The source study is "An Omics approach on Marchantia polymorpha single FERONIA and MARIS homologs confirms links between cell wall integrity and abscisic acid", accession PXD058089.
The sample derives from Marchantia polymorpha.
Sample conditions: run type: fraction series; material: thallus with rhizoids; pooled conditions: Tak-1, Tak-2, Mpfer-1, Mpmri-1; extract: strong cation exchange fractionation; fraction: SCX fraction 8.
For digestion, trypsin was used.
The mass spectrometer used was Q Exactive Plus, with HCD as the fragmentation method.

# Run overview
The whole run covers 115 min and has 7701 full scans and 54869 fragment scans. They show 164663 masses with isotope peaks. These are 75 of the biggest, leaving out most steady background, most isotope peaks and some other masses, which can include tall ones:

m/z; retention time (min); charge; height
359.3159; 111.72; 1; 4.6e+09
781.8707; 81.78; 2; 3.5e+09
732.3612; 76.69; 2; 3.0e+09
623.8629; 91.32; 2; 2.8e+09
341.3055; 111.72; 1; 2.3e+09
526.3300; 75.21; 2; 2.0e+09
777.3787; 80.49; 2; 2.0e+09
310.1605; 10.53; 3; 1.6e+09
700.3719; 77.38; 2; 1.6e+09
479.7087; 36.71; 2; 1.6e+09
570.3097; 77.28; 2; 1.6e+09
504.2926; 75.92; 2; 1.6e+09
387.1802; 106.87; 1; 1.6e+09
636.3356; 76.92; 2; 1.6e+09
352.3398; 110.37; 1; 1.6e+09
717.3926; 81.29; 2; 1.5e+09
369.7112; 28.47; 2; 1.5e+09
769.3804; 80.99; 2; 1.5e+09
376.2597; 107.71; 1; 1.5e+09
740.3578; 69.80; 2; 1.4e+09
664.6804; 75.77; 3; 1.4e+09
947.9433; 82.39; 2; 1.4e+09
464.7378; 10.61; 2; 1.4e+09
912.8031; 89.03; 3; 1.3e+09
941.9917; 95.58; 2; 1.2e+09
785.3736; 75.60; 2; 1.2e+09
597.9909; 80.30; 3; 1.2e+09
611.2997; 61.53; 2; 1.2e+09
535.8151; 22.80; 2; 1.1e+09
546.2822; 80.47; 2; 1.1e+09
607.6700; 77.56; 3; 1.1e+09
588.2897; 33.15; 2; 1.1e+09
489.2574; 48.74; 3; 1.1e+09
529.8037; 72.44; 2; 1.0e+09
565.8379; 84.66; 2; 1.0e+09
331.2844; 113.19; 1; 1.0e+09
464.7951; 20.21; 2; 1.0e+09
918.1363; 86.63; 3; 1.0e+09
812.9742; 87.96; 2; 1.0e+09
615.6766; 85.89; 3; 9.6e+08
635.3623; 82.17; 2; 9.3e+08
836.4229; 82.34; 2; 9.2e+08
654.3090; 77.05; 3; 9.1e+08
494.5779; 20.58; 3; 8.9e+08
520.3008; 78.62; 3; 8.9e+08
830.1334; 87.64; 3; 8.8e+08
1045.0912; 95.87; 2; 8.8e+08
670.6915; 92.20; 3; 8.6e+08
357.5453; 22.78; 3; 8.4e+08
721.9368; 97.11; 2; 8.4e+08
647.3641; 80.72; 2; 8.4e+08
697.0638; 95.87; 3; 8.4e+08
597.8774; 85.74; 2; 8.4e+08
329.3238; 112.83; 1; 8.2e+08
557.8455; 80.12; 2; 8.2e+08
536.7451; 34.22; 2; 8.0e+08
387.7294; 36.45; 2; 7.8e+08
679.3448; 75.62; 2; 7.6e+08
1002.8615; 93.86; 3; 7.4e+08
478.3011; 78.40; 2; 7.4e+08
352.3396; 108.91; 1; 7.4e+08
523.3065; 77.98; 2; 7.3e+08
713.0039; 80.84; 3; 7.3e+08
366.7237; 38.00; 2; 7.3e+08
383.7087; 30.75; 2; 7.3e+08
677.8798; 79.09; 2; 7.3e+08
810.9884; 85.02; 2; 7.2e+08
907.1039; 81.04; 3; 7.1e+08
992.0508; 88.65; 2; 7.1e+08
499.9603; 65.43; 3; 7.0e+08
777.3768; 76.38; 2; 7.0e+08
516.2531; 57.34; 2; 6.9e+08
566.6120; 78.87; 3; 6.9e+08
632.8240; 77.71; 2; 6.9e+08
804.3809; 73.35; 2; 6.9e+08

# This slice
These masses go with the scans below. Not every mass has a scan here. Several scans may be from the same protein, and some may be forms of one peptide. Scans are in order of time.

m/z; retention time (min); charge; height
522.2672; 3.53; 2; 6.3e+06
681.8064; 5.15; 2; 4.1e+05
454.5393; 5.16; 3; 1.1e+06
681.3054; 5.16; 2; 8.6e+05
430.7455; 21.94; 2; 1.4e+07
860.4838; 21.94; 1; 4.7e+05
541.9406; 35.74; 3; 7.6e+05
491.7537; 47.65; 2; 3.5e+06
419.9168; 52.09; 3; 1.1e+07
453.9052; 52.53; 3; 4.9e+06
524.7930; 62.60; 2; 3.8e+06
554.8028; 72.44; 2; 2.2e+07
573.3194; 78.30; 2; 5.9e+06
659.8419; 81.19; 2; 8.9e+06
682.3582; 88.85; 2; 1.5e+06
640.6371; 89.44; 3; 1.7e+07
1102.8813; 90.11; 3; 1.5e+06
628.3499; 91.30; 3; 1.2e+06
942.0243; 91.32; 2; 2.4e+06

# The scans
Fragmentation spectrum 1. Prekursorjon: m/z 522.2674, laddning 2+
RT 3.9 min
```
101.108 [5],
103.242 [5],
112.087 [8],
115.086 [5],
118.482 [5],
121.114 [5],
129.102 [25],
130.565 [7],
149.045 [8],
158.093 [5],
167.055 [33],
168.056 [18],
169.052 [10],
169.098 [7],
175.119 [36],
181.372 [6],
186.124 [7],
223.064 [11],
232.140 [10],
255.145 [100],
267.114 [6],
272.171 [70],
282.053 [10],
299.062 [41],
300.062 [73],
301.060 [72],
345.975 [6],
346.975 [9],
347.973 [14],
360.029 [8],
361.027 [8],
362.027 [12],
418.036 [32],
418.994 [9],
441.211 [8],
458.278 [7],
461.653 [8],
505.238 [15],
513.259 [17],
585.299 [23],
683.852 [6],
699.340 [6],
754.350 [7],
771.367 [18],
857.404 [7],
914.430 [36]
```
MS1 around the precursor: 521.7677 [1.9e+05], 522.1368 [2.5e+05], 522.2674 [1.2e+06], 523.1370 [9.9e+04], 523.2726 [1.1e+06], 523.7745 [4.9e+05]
Fragment annotation:
175.119: y1
272.171: y2
585.299: y5
699.340: y6
857.404: y8
914.430: y9
186.124: b2
771.367: b8
158.093: y1-NH3
169.098: b2-NH3
255.145: b3-H2O
441.211: b5-NH3
101.108: a1
513.259: precursor-NH3(2+)
112.087: imm(R-NH3)
Best hit: KGSANPSEPR via the M+1 peak
How sure: 99%
Source protein: Caspase family p20 domain-containing protein (Mp_6g00900, A0AAF6BM77)

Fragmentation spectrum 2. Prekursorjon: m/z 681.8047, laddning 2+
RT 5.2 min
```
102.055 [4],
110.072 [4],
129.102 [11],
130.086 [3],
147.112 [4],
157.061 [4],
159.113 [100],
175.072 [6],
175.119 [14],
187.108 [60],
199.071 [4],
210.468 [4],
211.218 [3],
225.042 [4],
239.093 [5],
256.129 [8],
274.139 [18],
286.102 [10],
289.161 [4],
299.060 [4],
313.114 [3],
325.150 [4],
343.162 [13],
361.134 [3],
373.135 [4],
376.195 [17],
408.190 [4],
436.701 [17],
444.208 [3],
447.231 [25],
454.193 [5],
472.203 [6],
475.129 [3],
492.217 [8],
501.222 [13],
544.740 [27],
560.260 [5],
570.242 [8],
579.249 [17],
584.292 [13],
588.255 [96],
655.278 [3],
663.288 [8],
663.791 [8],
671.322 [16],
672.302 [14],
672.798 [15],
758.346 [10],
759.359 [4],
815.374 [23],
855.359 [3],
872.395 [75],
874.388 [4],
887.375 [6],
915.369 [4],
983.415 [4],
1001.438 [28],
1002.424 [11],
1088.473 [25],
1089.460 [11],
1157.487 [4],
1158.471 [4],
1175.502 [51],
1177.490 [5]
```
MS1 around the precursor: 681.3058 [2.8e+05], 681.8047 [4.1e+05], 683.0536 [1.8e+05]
Fragment annotation:
175.119: y1
289.161: y2
376.195: y3
447.231: y4
584.292: y5
671.322: y6
758.346: y7
815.374: y8
408.190: y8(2+)
872.395: y9
436.701: y9(2+)
1001.438: y10
501.222: y10(2+)
1088.473: y11
544.740: y11(2+)
1175.502: y12
588.255: y12(2+)
187.108: b2
274.139: b3
492.217: y10-H2O(2+)
1157.487: y12-H2O
1158.471: y12-NH3
579.249: y12-H2O(2+)
256.129: b3-H2O
343.162: b4-H2O
472.203: b5-H2O
159.113: a2
672.302: precursor-H2O(2+)
157.061: internal SS-H2O
175.072: internal SS
361.134: internal SSEG
102.055: imm(E)
110.072: imm(H)
672.798: precursor-H2O(2+) iso1
Best hit: SVSSEGGSSHASNR via the M+1 peak
How sure: 99%
Source protein: EF-hand domain-containing protein (AXG93_4363s1070, A0A176W2J9)

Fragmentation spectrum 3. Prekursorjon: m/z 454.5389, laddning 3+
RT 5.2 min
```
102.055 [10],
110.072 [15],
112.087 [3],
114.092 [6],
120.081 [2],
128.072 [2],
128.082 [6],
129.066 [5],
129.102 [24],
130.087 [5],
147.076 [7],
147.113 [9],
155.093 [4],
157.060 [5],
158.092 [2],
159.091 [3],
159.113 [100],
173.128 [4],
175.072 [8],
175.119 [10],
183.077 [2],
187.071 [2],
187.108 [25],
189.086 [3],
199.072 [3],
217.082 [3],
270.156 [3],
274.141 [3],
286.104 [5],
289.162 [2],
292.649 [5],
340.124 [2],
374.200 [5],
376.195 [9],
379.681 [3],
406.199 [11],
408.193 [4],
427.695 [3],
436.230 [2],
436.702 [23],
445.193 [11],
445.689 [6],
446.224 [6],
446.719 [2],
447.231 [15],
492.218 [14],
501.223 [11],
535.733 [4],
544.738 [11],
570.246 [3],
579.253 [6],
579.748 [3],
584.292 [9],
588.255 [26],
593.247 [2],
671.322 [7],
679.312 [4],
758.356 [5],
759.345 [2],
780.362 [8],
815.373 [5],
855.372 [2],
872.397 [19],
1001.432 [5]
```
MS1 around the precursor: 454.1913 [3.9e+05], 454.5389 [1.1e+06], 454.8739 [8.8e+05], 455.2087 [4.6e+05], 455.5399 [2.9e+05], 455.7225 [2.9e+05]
Fragment annotation:
175.119: y1
289.162: y2
376.195: y3
447.231: y4
584.292: y5
292.649: y5(2+)
671.322: y6
758.356: y7
379.681: y7(2+)
815.373: y8
408.193: y8(2+)
872.397: y9
436.702: y9(2+)
1001.432: y10
501.223: y10(2+)
544.738: y11(2+)
588.255: y12(2+)
187.108: b2
274.141: b3
158.092: y1-NH3
855.372: y9-NH3
427.695: y9-H2O(2+)
492.218: y10-H2O(2+)
535.733: y11-H2O(2+)
579.253: y12-H2O(2+)
579.748: y12-NH3(2+)
159.113: a2
147.076: internal SS-CO
157.060: internal SS-H2O
175.072: internal SS
187.071: internal EG
189.086: internal SE-CO
199.072: internal SE-H2O
217.082: internal SE
102.055: imm(E)
110.072: imm(H)
112.087: imm(R-NH3)
Best hit: SVSSEGGSSHASNR
How sure: 99%
Source protein: EF-hand domain-containing protein (AXG93_4363s1070, A0A176W2J9)

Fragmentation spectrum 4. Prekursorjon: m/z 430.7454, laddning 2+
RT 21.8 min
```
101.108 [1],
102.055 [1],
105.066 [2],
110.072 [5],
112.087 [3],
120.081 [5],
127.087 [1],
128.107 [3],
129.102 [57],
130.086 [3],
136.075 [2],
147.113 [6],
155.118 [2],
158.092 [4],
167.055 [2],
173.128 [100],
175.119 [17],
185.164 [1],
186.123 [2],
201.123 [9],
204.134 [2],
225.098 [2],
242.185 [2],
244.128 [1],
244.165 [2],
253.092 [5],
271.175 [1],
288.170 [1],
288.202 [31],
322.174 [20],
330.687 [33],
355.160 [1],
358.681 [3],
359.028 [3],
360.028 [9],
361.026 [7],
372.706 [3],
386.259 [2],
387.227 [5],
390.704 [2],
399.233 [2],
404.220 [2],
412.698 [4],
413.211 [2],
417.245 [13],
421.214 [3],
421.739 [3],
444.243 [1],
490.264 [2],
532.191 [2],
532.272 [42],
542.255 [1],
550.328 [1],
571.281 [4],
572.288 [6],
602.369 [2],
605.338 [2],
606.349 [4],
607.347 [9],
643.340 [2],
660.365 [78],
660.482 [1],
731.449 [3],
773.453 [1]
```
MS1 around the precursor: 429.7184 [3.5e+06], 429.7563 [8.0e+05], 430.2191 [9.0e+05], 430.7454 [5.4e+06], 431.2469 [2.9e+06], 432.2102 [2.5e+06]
Fragment annotation:
175.119: y1
288.202: y2
417.245: y3
532.272: y4
660.365: y5
330.687: y5(2+)
773.453: y6
387.227: y6(2+)
201.123: b2
444.243: b4
158.092: y1-NH3
271.175: y2-NH3
399.233: y3-H2O
643.340: y5-NH3
322.174: y5-NH3(2+)
173.128: a2
421.739: precursor-H2O(2+)
242.185: internal IK
244.128: internal KD
101.108: imm(K)
102.055: imm(E)
112.087: imm(R-NH3)
Best hit: SIKDEIR
How sure: 99%
Source protein: Uncharacterized protein (AXG93_3911s1290, A0A176W323)

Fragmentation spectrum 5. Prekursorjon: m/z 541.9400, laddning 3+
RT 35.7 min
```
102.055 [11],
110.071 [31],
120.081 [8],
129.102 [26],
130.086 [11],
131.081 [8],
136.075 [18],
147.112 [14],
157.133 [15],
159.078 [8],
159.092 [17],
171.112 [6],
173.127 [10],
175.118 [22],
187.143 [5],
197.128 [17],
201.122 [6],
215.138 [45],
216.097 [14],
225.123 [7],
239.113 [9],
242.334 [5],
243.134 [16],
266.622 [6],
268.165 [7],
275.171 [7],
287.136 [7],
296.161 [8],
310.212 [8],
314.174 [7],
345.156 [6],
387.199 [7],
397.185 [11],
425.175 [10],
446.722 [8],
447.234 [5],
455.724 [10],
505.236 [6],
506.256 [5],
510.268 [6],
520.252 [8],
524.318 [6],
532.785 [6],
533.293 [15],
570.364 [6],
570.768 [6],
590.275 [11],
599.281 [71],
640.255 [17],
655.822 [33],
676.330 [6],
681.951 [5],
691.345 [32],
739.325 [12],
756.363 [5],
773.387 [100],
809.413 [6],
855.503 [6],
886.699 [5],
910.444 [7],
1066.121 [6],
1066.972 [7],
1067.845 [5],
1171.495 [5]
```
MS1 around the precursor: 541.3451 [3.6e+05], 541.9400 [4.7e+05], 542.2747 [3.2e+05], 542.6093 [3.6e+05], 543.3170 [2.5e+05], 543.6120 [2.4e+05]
Fragment annotation:
175.118: y1
447.234: y4
676.330: y6
773.387: y7
387.199: y7(2+)
910.444: y8
455.724: y8(2+)
506.256: y9(2+)
570.768: y10(2+)
599.281: y11(2+)
655.822: y12(2+)
691.345: y13(2+)
243.134: b2
314.174: b3
756.363: y7-NH3
446.722: y8-H2O(2+)
590.275: y11-H2O(2+)
225.123: b2-H2O
296.161: b3-H2O
102.055: a1
215.138: a2
171.112: internal LG
239.113: internal TH
425.175: internal GETH
110.071: imm(H)
Best hit: ELALGETHPTQQGSR
How sure: 99%
Source protein: Caspase family p20 domain-containing protein (Mp_6g00900, A0AAF6BM77)

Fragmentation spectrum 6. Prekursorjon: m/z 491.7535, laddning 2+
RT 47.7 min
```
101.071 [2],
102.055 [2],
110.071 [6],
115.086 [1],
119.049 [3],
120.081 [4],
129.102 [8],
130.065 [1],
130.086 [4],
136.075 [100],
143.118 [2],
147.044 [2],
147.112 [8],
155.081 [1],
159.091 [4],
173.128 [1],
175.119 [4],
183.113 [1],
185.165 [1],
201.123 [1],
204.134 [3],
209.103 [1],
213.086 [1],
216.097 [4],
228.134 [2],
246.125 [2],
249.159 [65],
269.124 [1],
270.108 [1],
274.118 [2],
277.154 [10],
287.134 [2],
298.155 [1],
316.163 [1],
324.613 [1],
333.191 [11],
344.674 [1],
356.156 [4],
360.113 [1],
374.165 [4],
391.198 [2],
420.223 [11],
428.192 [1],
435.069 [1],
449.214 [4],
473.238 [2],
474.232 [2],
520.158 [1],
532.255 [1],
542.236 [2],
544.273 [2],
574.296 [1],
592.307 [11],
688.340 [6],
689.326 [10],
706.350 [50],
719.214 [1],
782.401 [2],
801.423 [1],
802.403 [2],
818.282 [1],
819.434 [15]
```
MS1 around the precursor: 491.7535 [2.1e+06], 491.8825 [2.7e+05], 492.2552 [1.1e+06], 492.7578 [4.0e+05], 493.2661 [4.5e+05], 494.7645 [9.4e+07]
Fragment annotation:
147.112: y1
333.191: y2
420.223: y3
592.307: y5
706.350: y6
819.434: y7
277.154: b2
391.198: b3
129.102: y1-H2O
130.086: y1-NH3
316.163: y2-NH3
574.296: y5-H2O
688.340: y6-H2O
689.326: y6-NH3
344.674: y6-H2O(2+)
801.423: y7-H2O
802.403: y7-NH3
474.232: b4-H2O
249.159: a2
216.097: internal NT
228.134: internal LN
246.125: internal SW-CO
269.124: internal NTA-H2O
274.118: internal SW
287.134: internal NTA
374.165: internal NTAS
136.075: imm(Y)
159.091: imm(W)
Best hit: YLNTASWK
How sure: 99%
Source protein: Lipid-binding serum glycoprotein C-terminal domain-containing protein (AXG93_2035s1560, A0A176VR42)

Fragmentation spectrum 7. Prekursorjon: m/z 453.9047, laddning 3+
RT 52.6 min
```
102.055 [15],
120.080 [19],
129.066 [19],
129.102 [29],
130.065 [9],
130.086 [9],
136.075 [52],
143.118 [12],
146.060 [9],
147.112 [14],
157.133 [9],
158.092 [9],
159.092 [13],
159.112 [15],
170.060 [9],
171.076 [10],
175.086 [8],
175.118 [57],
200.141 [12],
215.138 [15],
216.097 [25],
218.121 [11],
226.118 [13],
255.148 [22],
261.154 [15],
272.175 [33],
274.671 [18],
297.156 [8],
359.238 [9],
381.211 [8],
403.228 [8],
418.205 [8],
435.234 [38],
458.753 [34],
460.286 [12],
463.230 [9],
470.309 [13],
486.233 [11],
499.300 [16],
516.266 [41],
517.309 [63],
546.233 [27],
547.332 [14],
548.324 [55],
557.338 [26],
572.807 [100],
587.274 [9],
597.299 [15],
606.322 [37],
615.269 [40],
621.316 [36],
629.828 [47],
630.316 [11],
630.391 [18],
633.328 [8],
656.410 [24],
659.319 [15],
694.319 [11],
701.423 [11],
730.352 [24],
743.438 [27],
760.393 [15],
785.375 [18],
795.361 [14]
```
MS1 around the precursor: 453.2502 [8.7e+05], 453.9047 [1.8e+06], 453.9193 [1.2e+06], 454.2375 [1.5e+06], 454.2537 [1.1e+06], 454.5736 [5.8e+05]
Fragment annotation:
175.118: y1
435.234: y3
218.121: y3(2+)
760.393: y6
458.753: y7(2+)
516.266: y8(2+)
572.807: y9(2+)
629.828: y10(2+)
216.097: b2
158.092: y1-NH3
418.205: y3-NH3
621.316: y10-NH3(2+)
795.361: b7-NH3
136.075: imm(Y)
Best hit: TNLDRPDLPYR
How sure: 99%
Source protein: VOC domain-containing protein (AXG93_2953s1010, A0A176WMS5)
Likely interfering peptide: KEQC[+57.0215]LALGTALR (3+, m/z 453.92): y3 359.238, y4 460.286, y5 517.309, b4 546.233, y6 630.391, b5 659.319, b6 730.352

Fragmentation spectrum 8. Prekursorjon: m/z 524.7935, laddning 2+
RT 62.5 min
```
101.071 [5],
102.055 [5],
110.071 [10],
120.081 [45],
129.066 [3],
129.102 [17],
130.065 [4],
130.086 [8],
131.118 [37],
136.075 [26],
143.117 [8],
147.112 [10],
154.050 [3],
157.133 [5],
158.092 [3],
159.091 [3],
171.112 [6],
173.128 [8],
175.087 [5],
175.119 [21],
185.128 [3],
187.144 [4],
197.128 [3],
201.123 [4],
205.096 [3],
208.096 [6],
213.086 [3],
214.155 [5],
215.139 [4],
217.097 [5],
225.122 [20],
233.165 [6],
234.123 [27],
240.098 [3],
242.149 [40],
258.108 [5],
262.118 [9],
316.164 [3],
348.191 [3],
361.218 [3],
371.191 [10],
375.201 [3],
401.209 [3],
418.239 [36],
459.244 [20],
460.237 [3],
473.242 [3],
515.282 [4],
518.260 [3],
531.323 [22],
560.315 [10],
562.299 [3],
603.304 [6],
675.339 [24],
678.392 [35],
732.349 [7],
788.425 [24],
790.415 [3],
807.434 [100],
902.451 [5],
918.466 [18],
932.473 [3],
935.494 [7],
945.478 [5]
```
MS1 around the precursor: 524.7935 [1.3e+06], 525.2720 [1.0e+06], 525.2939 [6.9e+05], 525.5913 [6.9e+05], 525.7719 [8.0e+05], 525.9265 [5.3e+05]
Fragment annotation:
175.119: y1
361.218: y3
418.239: y4
531.323: y5
678.392: y6
807.434: y7
935.494: y8
242.149: b2
371.191: b3
518.260: b4
158.092: y1-NH3
401.209: y4-NH3
918.466: y8-NH3
459.244: y8-H2O(2+)
225.122: b2-NH3
214.155: a2
143.117: internal LG-CO
171.112: internal LG
240.098: internal QE-H2O
258.108: internal QE
101.071: imm(Q)
102.055: imm(E)
120.081: imm(F)
Best hit: LQEFLGSVR
How sure: 99%
Source protein: Caspase family p20 domain-containing protein (Mp_6g00900, A0AAF6BM77)

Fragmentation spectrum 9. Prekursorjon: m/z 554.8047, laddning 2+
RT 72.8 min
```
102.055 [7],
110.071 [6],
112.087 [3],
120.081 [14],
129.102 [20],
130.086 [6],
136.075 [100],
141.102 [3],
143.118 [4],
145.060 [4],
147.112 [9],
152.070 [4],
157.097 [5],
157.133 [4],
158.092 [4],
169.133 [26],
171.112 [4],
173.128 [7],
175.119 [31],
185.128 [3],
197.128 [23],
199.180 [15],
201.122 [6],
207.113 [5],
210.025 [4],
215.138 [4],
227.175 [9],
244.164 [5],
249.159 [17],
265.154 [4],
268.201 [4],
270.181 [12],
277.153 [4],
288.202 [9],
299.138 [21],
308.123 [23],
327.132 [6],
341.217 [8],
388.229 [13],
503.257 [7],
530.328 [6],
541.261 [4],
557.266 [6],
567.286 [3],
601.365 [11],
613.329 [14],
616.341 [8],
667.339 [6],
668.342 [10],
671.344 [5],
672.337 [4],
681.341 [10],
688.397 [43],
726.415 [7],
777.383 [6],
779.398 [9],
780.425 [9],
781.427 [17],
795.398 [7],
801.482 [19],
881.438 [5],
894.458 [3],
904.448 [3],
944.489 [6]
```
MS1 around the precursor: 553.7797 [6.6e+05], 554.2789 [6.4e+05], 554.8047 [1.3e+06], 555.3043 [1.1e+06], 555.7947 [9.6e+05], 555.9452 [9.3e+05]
Fragment annotation:
175.119: y1
288.202: y2
530.328: y4
601.365: y5
688.397: y6
801.482: y7
145.060: b2
308.123: b3
158.092: y1-NH3
102.055: imm(E)
112.087: imm(R-NH3)
136.075: imm(Y)
Best hit: SGYISAIELR
How sure: 99%
Source protein: EF-hand domain-containing protein (AXG93_4363s1070, A0A176W2J9)

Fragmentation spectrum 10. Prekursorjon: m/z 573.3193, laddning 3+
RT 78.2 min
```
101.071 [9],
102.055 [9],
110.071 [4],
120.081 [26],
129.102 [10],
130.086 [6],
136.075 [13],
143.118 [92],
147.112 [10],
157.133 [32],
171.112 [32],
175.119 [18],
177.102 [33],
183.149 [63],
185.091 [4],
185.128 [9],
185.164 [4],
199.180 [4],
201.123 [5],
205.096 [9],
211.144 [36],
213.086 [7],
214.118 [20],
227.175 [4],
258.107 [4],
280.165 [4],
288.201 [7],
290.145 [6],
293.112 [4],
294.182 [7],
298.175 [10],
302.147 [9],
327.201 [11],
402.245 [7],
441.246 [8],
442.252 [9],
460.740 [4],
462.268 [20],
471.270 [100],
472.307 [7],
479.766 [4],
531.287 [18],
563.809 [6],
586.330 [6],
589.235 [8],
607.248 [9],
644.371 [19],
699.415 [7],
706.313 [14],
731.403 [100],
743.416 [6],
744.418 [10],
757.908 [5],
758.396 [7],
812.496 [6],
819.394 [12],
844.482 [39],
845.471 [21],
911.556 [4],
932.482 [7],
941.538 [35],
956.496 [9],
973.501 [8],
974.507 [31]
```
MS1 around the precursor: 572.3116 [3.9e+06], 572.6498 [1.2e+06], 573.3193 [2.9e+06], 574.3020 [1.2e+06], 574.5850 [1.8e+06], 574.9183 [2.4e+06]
Fragment annotation: none
Best hit: unassigned

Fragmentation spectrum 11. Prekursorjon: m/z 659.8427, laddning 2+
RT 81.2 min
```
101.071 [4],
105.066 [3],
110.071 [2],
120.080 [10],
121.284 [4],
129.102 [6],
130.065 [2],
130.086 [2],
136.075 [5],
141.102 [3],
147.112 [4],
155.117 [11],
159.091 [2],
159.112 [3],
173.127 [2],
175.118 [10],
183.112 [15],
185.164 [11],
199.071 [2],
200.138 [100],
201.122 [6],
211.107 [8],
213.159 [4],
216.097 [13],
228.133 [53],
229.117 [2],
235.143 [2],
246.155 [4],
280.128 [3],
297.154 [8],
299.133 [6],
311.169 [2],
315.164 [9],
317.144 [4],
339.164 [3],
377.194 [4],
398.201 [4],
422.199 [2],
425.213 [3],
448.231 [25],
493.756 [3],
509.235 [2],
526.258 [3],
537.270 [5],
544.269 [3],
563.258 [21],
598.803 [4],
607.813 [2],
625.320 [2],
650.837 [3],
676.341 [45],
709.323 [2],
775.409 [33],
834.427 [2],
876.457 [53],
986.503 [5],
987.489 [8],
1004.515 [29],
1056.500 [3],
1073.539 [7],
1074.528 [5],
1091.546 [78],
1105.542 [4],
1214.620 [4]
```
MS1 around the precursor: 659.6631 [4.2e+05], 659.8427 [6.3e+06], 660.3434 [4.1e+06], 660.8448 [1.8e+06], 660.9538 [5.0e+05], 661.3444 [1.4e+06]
Fragment annotation: none
Best hit: not identified

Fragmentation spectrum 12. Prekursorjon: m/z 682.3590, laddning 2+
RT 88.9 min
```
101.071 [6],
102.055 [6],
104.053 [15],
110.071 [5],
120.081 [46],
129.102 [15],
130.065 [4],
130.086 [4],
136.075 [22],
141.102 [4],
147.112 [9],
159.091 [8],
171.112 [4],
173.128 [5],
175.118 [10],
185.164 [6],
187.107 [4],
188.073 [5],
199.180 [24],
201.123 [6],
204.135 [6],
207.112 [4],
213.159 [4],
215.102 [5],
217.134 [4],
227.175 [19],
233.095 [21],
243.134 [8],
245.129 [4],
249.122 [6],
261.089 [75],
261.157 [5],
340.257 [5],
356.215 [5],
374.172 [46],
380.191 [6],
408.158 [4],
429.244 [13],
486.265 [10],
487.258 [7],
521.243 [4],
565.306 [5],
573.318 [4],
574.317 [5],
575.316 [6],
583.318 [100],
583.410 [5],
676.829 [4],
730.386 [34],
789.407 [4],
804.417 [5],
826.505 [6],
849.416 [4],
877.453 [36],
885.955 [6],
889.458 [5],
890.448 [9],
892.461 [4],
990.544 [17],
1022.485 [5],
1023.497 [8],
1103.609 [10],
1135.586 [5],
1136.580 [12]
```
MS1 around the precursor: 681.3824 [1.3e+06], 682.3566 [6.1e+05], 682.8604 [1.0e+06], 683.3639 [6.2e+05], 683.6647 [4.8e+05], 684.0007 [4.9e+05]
Fragment annotation:
147.112: y1
204.135: y2
429.244: y4
486.265: y5
583.318: y6
730.386: y7
877.453: y8
990.544: y9
261.089: b2
374.172: b3
487.258: b4
129.102: y1-H2O
130.086: y1-NH3
187.107: y2-NH3
233.095: a2
199.180: internal LL-CO
217.134: internal FP-CO
227.175: internal LL
243.134: internal EL
245.129: internal FP
261.157: internal LF
356.215: internal ELL
380.191: internal PGPQ
101.071: imm(Q)
102.055: imm(E)
104.053: imm(M)
120.081: imm(F)
Best hit: MELLFFPGPQGK
How sure: 99%
Source protein: Caspase family p20 domain-containing protein (Mp_6g00900, A0AAF6BM77)

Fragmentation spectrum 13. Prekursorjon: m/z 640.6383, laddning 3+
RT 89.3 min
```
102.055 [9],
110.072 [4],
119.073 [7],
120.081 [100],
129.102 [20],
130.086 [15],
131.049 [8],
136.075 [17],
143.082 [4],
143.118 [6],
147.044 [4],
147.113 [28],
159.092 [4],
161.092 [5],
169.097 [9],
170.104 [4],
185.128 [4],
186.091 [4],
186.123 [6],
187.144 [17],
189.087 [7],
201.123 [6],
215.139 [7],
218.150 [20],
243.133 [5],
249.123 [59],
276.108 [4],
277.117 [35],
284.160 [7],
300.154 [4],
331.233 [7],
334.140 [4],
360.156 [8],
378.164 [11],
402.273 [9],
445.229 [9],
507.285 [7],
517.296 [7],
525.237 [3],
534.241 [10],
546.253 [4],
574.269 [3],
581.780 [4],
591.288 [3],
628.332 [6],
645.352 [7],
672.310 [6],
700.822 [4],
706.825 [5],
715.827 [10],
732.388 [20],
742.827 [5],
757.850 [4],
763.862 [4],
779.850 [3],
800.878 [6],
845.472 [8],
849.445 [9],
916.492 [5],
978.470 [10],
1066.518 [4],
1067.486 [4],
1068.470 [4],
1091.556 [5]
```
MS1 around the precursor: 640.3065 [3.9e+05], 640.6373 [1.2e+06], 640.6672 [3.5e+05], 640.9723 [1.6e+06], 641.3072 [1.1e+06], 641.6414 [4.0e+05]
Fragment annotation: none
Best hit: unknown

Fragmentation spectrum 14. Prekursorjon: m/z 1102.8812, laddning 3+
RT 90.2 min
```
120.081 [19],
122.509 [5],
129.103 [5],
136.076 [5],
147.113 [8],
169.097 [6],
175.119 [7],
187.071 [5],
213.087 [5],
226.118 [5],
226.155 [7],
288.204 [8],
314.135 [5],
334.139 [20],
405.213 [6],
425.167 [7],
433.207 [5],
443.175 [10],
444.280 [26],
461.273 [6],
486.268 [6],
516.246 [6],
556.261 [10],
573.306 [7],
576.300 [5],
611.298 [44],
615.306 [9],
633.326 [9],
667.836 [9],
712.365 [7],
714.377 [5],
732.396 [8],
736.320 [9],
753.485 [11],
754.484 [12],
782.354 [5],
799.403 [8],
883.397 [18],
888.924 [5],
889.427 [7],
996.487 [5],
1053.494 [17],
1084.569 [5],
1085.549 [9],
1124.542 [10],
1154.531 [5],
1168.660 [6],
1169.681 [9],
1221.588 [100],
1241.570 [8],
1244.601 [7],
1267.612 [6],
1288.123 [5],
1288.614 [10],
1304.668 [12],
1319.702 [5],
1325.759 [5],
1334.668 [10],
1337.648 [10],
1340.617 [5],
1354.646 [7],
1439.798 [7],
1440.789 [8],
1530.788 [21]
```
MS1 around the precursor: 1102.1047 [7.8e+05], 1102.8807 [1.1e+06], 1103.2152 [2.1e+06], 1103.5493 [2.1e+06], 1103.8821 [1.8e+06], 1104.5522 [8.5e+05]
Fragment annotation:
147.113: y1
461.273: y4
576.300: y5
736.320: y6
883.397: y7
996.487: y8
1053.494: y9
1124.542: y10
1221.588: y11
611.298: y11(2+)
1334.668: y12
667.836: y12(2+)
888.924: y16(2+)
1244.601: y22(2+)
1288.123: y23(2+)
1337.648: y24(2+)
187.071: b2
334.139: b3
433.207: b4
633.326: b6
732.396: b7
1304.668: b12
1530.788: b14
129.103: y1-H2O
615.306: b6-H2O
714.377: b7-H2O
405.213: a4
169.097: internal PA
213.087: internal PD
226.118: internal PAG
226.155: internal PK
314.135: internal PDT
443.175: internal EPDT
486.268: internal PKPY
556.261: internal PDTEL
712.365: internal PKPYPE
120.081: imm(F)
136.076: imm(Y)
889.427: y16(2+) iso1
1288.614: y23(2+) iso1
Best hit: GEFVSLVSPKPYPEPDTELPAGLFC[+57.0215]DQSVK
How sure: 99%
Source protein: Lipid-binding serum glycoprotein C-terminal domain-containing protein (AXG93_2035s1560, A0A176VR42)

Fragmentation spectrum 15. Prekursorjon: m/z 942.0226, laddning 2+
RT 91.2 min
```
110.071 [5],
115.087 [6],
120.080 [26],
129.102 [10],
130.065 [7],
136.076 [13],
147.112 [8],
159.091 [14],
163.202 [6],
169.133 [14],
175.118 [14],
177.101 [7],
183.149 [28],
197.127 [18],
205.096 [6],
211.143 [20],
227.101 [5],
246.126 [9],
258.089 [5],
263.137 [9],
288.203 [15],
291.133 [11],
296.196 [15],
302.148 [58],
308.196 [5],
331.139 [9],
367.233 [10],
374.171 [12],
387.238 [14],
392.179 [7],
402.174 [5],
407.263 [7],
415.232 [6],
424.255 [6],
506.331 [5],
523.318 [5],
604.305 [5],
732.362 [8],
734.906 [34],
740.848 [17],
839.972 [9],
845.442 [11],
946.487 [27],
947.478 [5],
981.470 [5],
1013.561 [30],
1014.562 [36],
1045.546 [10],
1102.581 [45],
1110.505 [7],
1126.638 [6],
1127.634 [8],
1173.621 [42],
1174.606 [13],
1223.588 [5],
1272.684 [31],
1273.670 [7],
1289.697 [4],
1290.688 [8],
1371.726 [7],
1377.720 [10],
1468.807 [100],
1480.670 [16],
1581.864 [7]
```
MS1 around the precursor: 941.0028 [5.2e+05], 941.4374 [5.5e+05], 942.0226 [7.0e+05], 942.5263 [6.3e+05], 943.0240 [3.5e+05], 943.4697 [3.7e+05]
Fragment annotation:
175.118: y1
288.203: y2
604.305: y5
732.362: y6
845.442: y7
946.487: y8
1045.546: y9
1102.581: y10
1173.621: y11
1272.684: y12
1468.807: y14
734.906: y14(2+)
839.972: y16(2+)
205.096: b2
302.148: b3
415.232: b4
177.101: a2
387.238: a4
169.133: internal PV-CO
183.149: internal PL-CO
197.127: internal PV
211.143: internal PL
296.196: internal PVV
308.196: internal PLP
367.233: internal PVVA
407.263: internal PLPV
424.255: internal PVVAG
506.331: internal PLPVV
523.318: internal PVVAGV
120.080: imm(F)
Best hit: GFPLPVVAGVTLQNSDLR
How sure: 99%
Source protein: Lipid-binding serum glycoprotein C-terminal domain-containing protein (AXG93_2035s1560, A0A176VR42)

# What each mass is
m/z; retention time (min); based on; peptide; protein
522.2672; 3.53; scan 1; KGSANPSEPR via the M+1 peak; Caspase family p20 domain-containing protein (A0AAF6BM77)
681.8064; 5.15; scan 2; SVSSEGGSSHASNR via the M+1 peak; EF-hand domain-containing protein (A0A176W2J9)
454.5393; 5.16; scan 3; SVSSEGGSSHASNR; EF-hand domain-containing protein (A0A176W2J9)
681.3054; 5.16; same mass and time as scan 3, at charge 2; SVSSEGGSSHASNR; EF-hand domain-containing protein (A0A176W2J9)
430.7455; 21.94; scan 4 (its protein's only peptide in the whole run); SIKDEIR; Uncharacterized protein (A0A176W323) (rests on one peptide)
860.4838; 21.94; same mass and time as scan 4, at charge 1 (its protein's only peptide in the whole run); SIKDEIR; Uncharacterized protein (A0A176W323) (rests on one peptide)
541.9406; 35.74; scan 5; ELALGETHPTQQGSR; Caspase family p20 domain-containing protein (A0AAF6BM77)
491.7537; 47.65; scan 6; YLNTASWK; Lipid-binding serum glycoprotein C-terminal domain-containing protein (A0A176VR42)
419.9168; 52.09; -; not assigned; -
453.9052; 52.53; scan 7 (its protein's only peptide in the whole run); TNLDRPDLPYR; VOC domain-containing protein (A0A176WMS5) (rests on one peptide)
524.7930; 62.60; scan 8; LQEFLGSVR; Caspase family p20 domain-containing protein (A0AAF6BM77)
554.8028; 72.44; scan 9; SGYISAIELR; EF-hand domain-containing protein (A0A176W2J9)
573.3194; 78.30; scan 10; not assigned; -
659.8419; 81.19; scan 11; not assigned; -
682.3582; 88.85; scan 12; MELLFFPGPQGK; Caspase family p20 domain-containing protein (A0AAF6BM77)
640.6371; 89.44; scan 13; not assigned; -
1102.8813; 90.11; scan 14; GEFVSLVSPKPYPEPDTELPAGLFC[+57.0215]DQSVK; Lipid-binding serum glycoprotein C-terminal domain-containing protein (A0A176VR42)
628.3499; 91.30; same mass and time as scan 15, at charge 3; GFPLPVVAGVTLQNSDLR; Lipid-binding serum glycoprotein C-terminal domain-containing protein (A0A176VR42)
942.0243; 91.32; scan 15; GFPLPVVAGVTLQNSDLR; Lipid-binding serum glycoprotein C-terminal domain-containing protein (A0A176VR42)

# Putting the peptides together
- Scans 1, 5, 8 and 12: 4 peptides of Caspase family p20 domain-containing protein (Mp_6g00900, A0AAF6BM77). These scans cover residues 327-338, 434-442, 470-479 and 504-518 of its 807 residues.
- Scans 2, 3 and 9: 2 peptides of EF-hand domain-containing protein (AXG93_4363s1070, A0A176W2J9). These scans cover residues 93-106 and 233-242 of its 293 residues.
- Scans 6, 14 and 15: 3 peptides of Lipid-binding serum glycoprotein C-terminal domain-containing protein (AXG93_2035s1560, A0A176VR42). These scans cover residues 329-358, 394-401 and 527-544 of its 581 residues.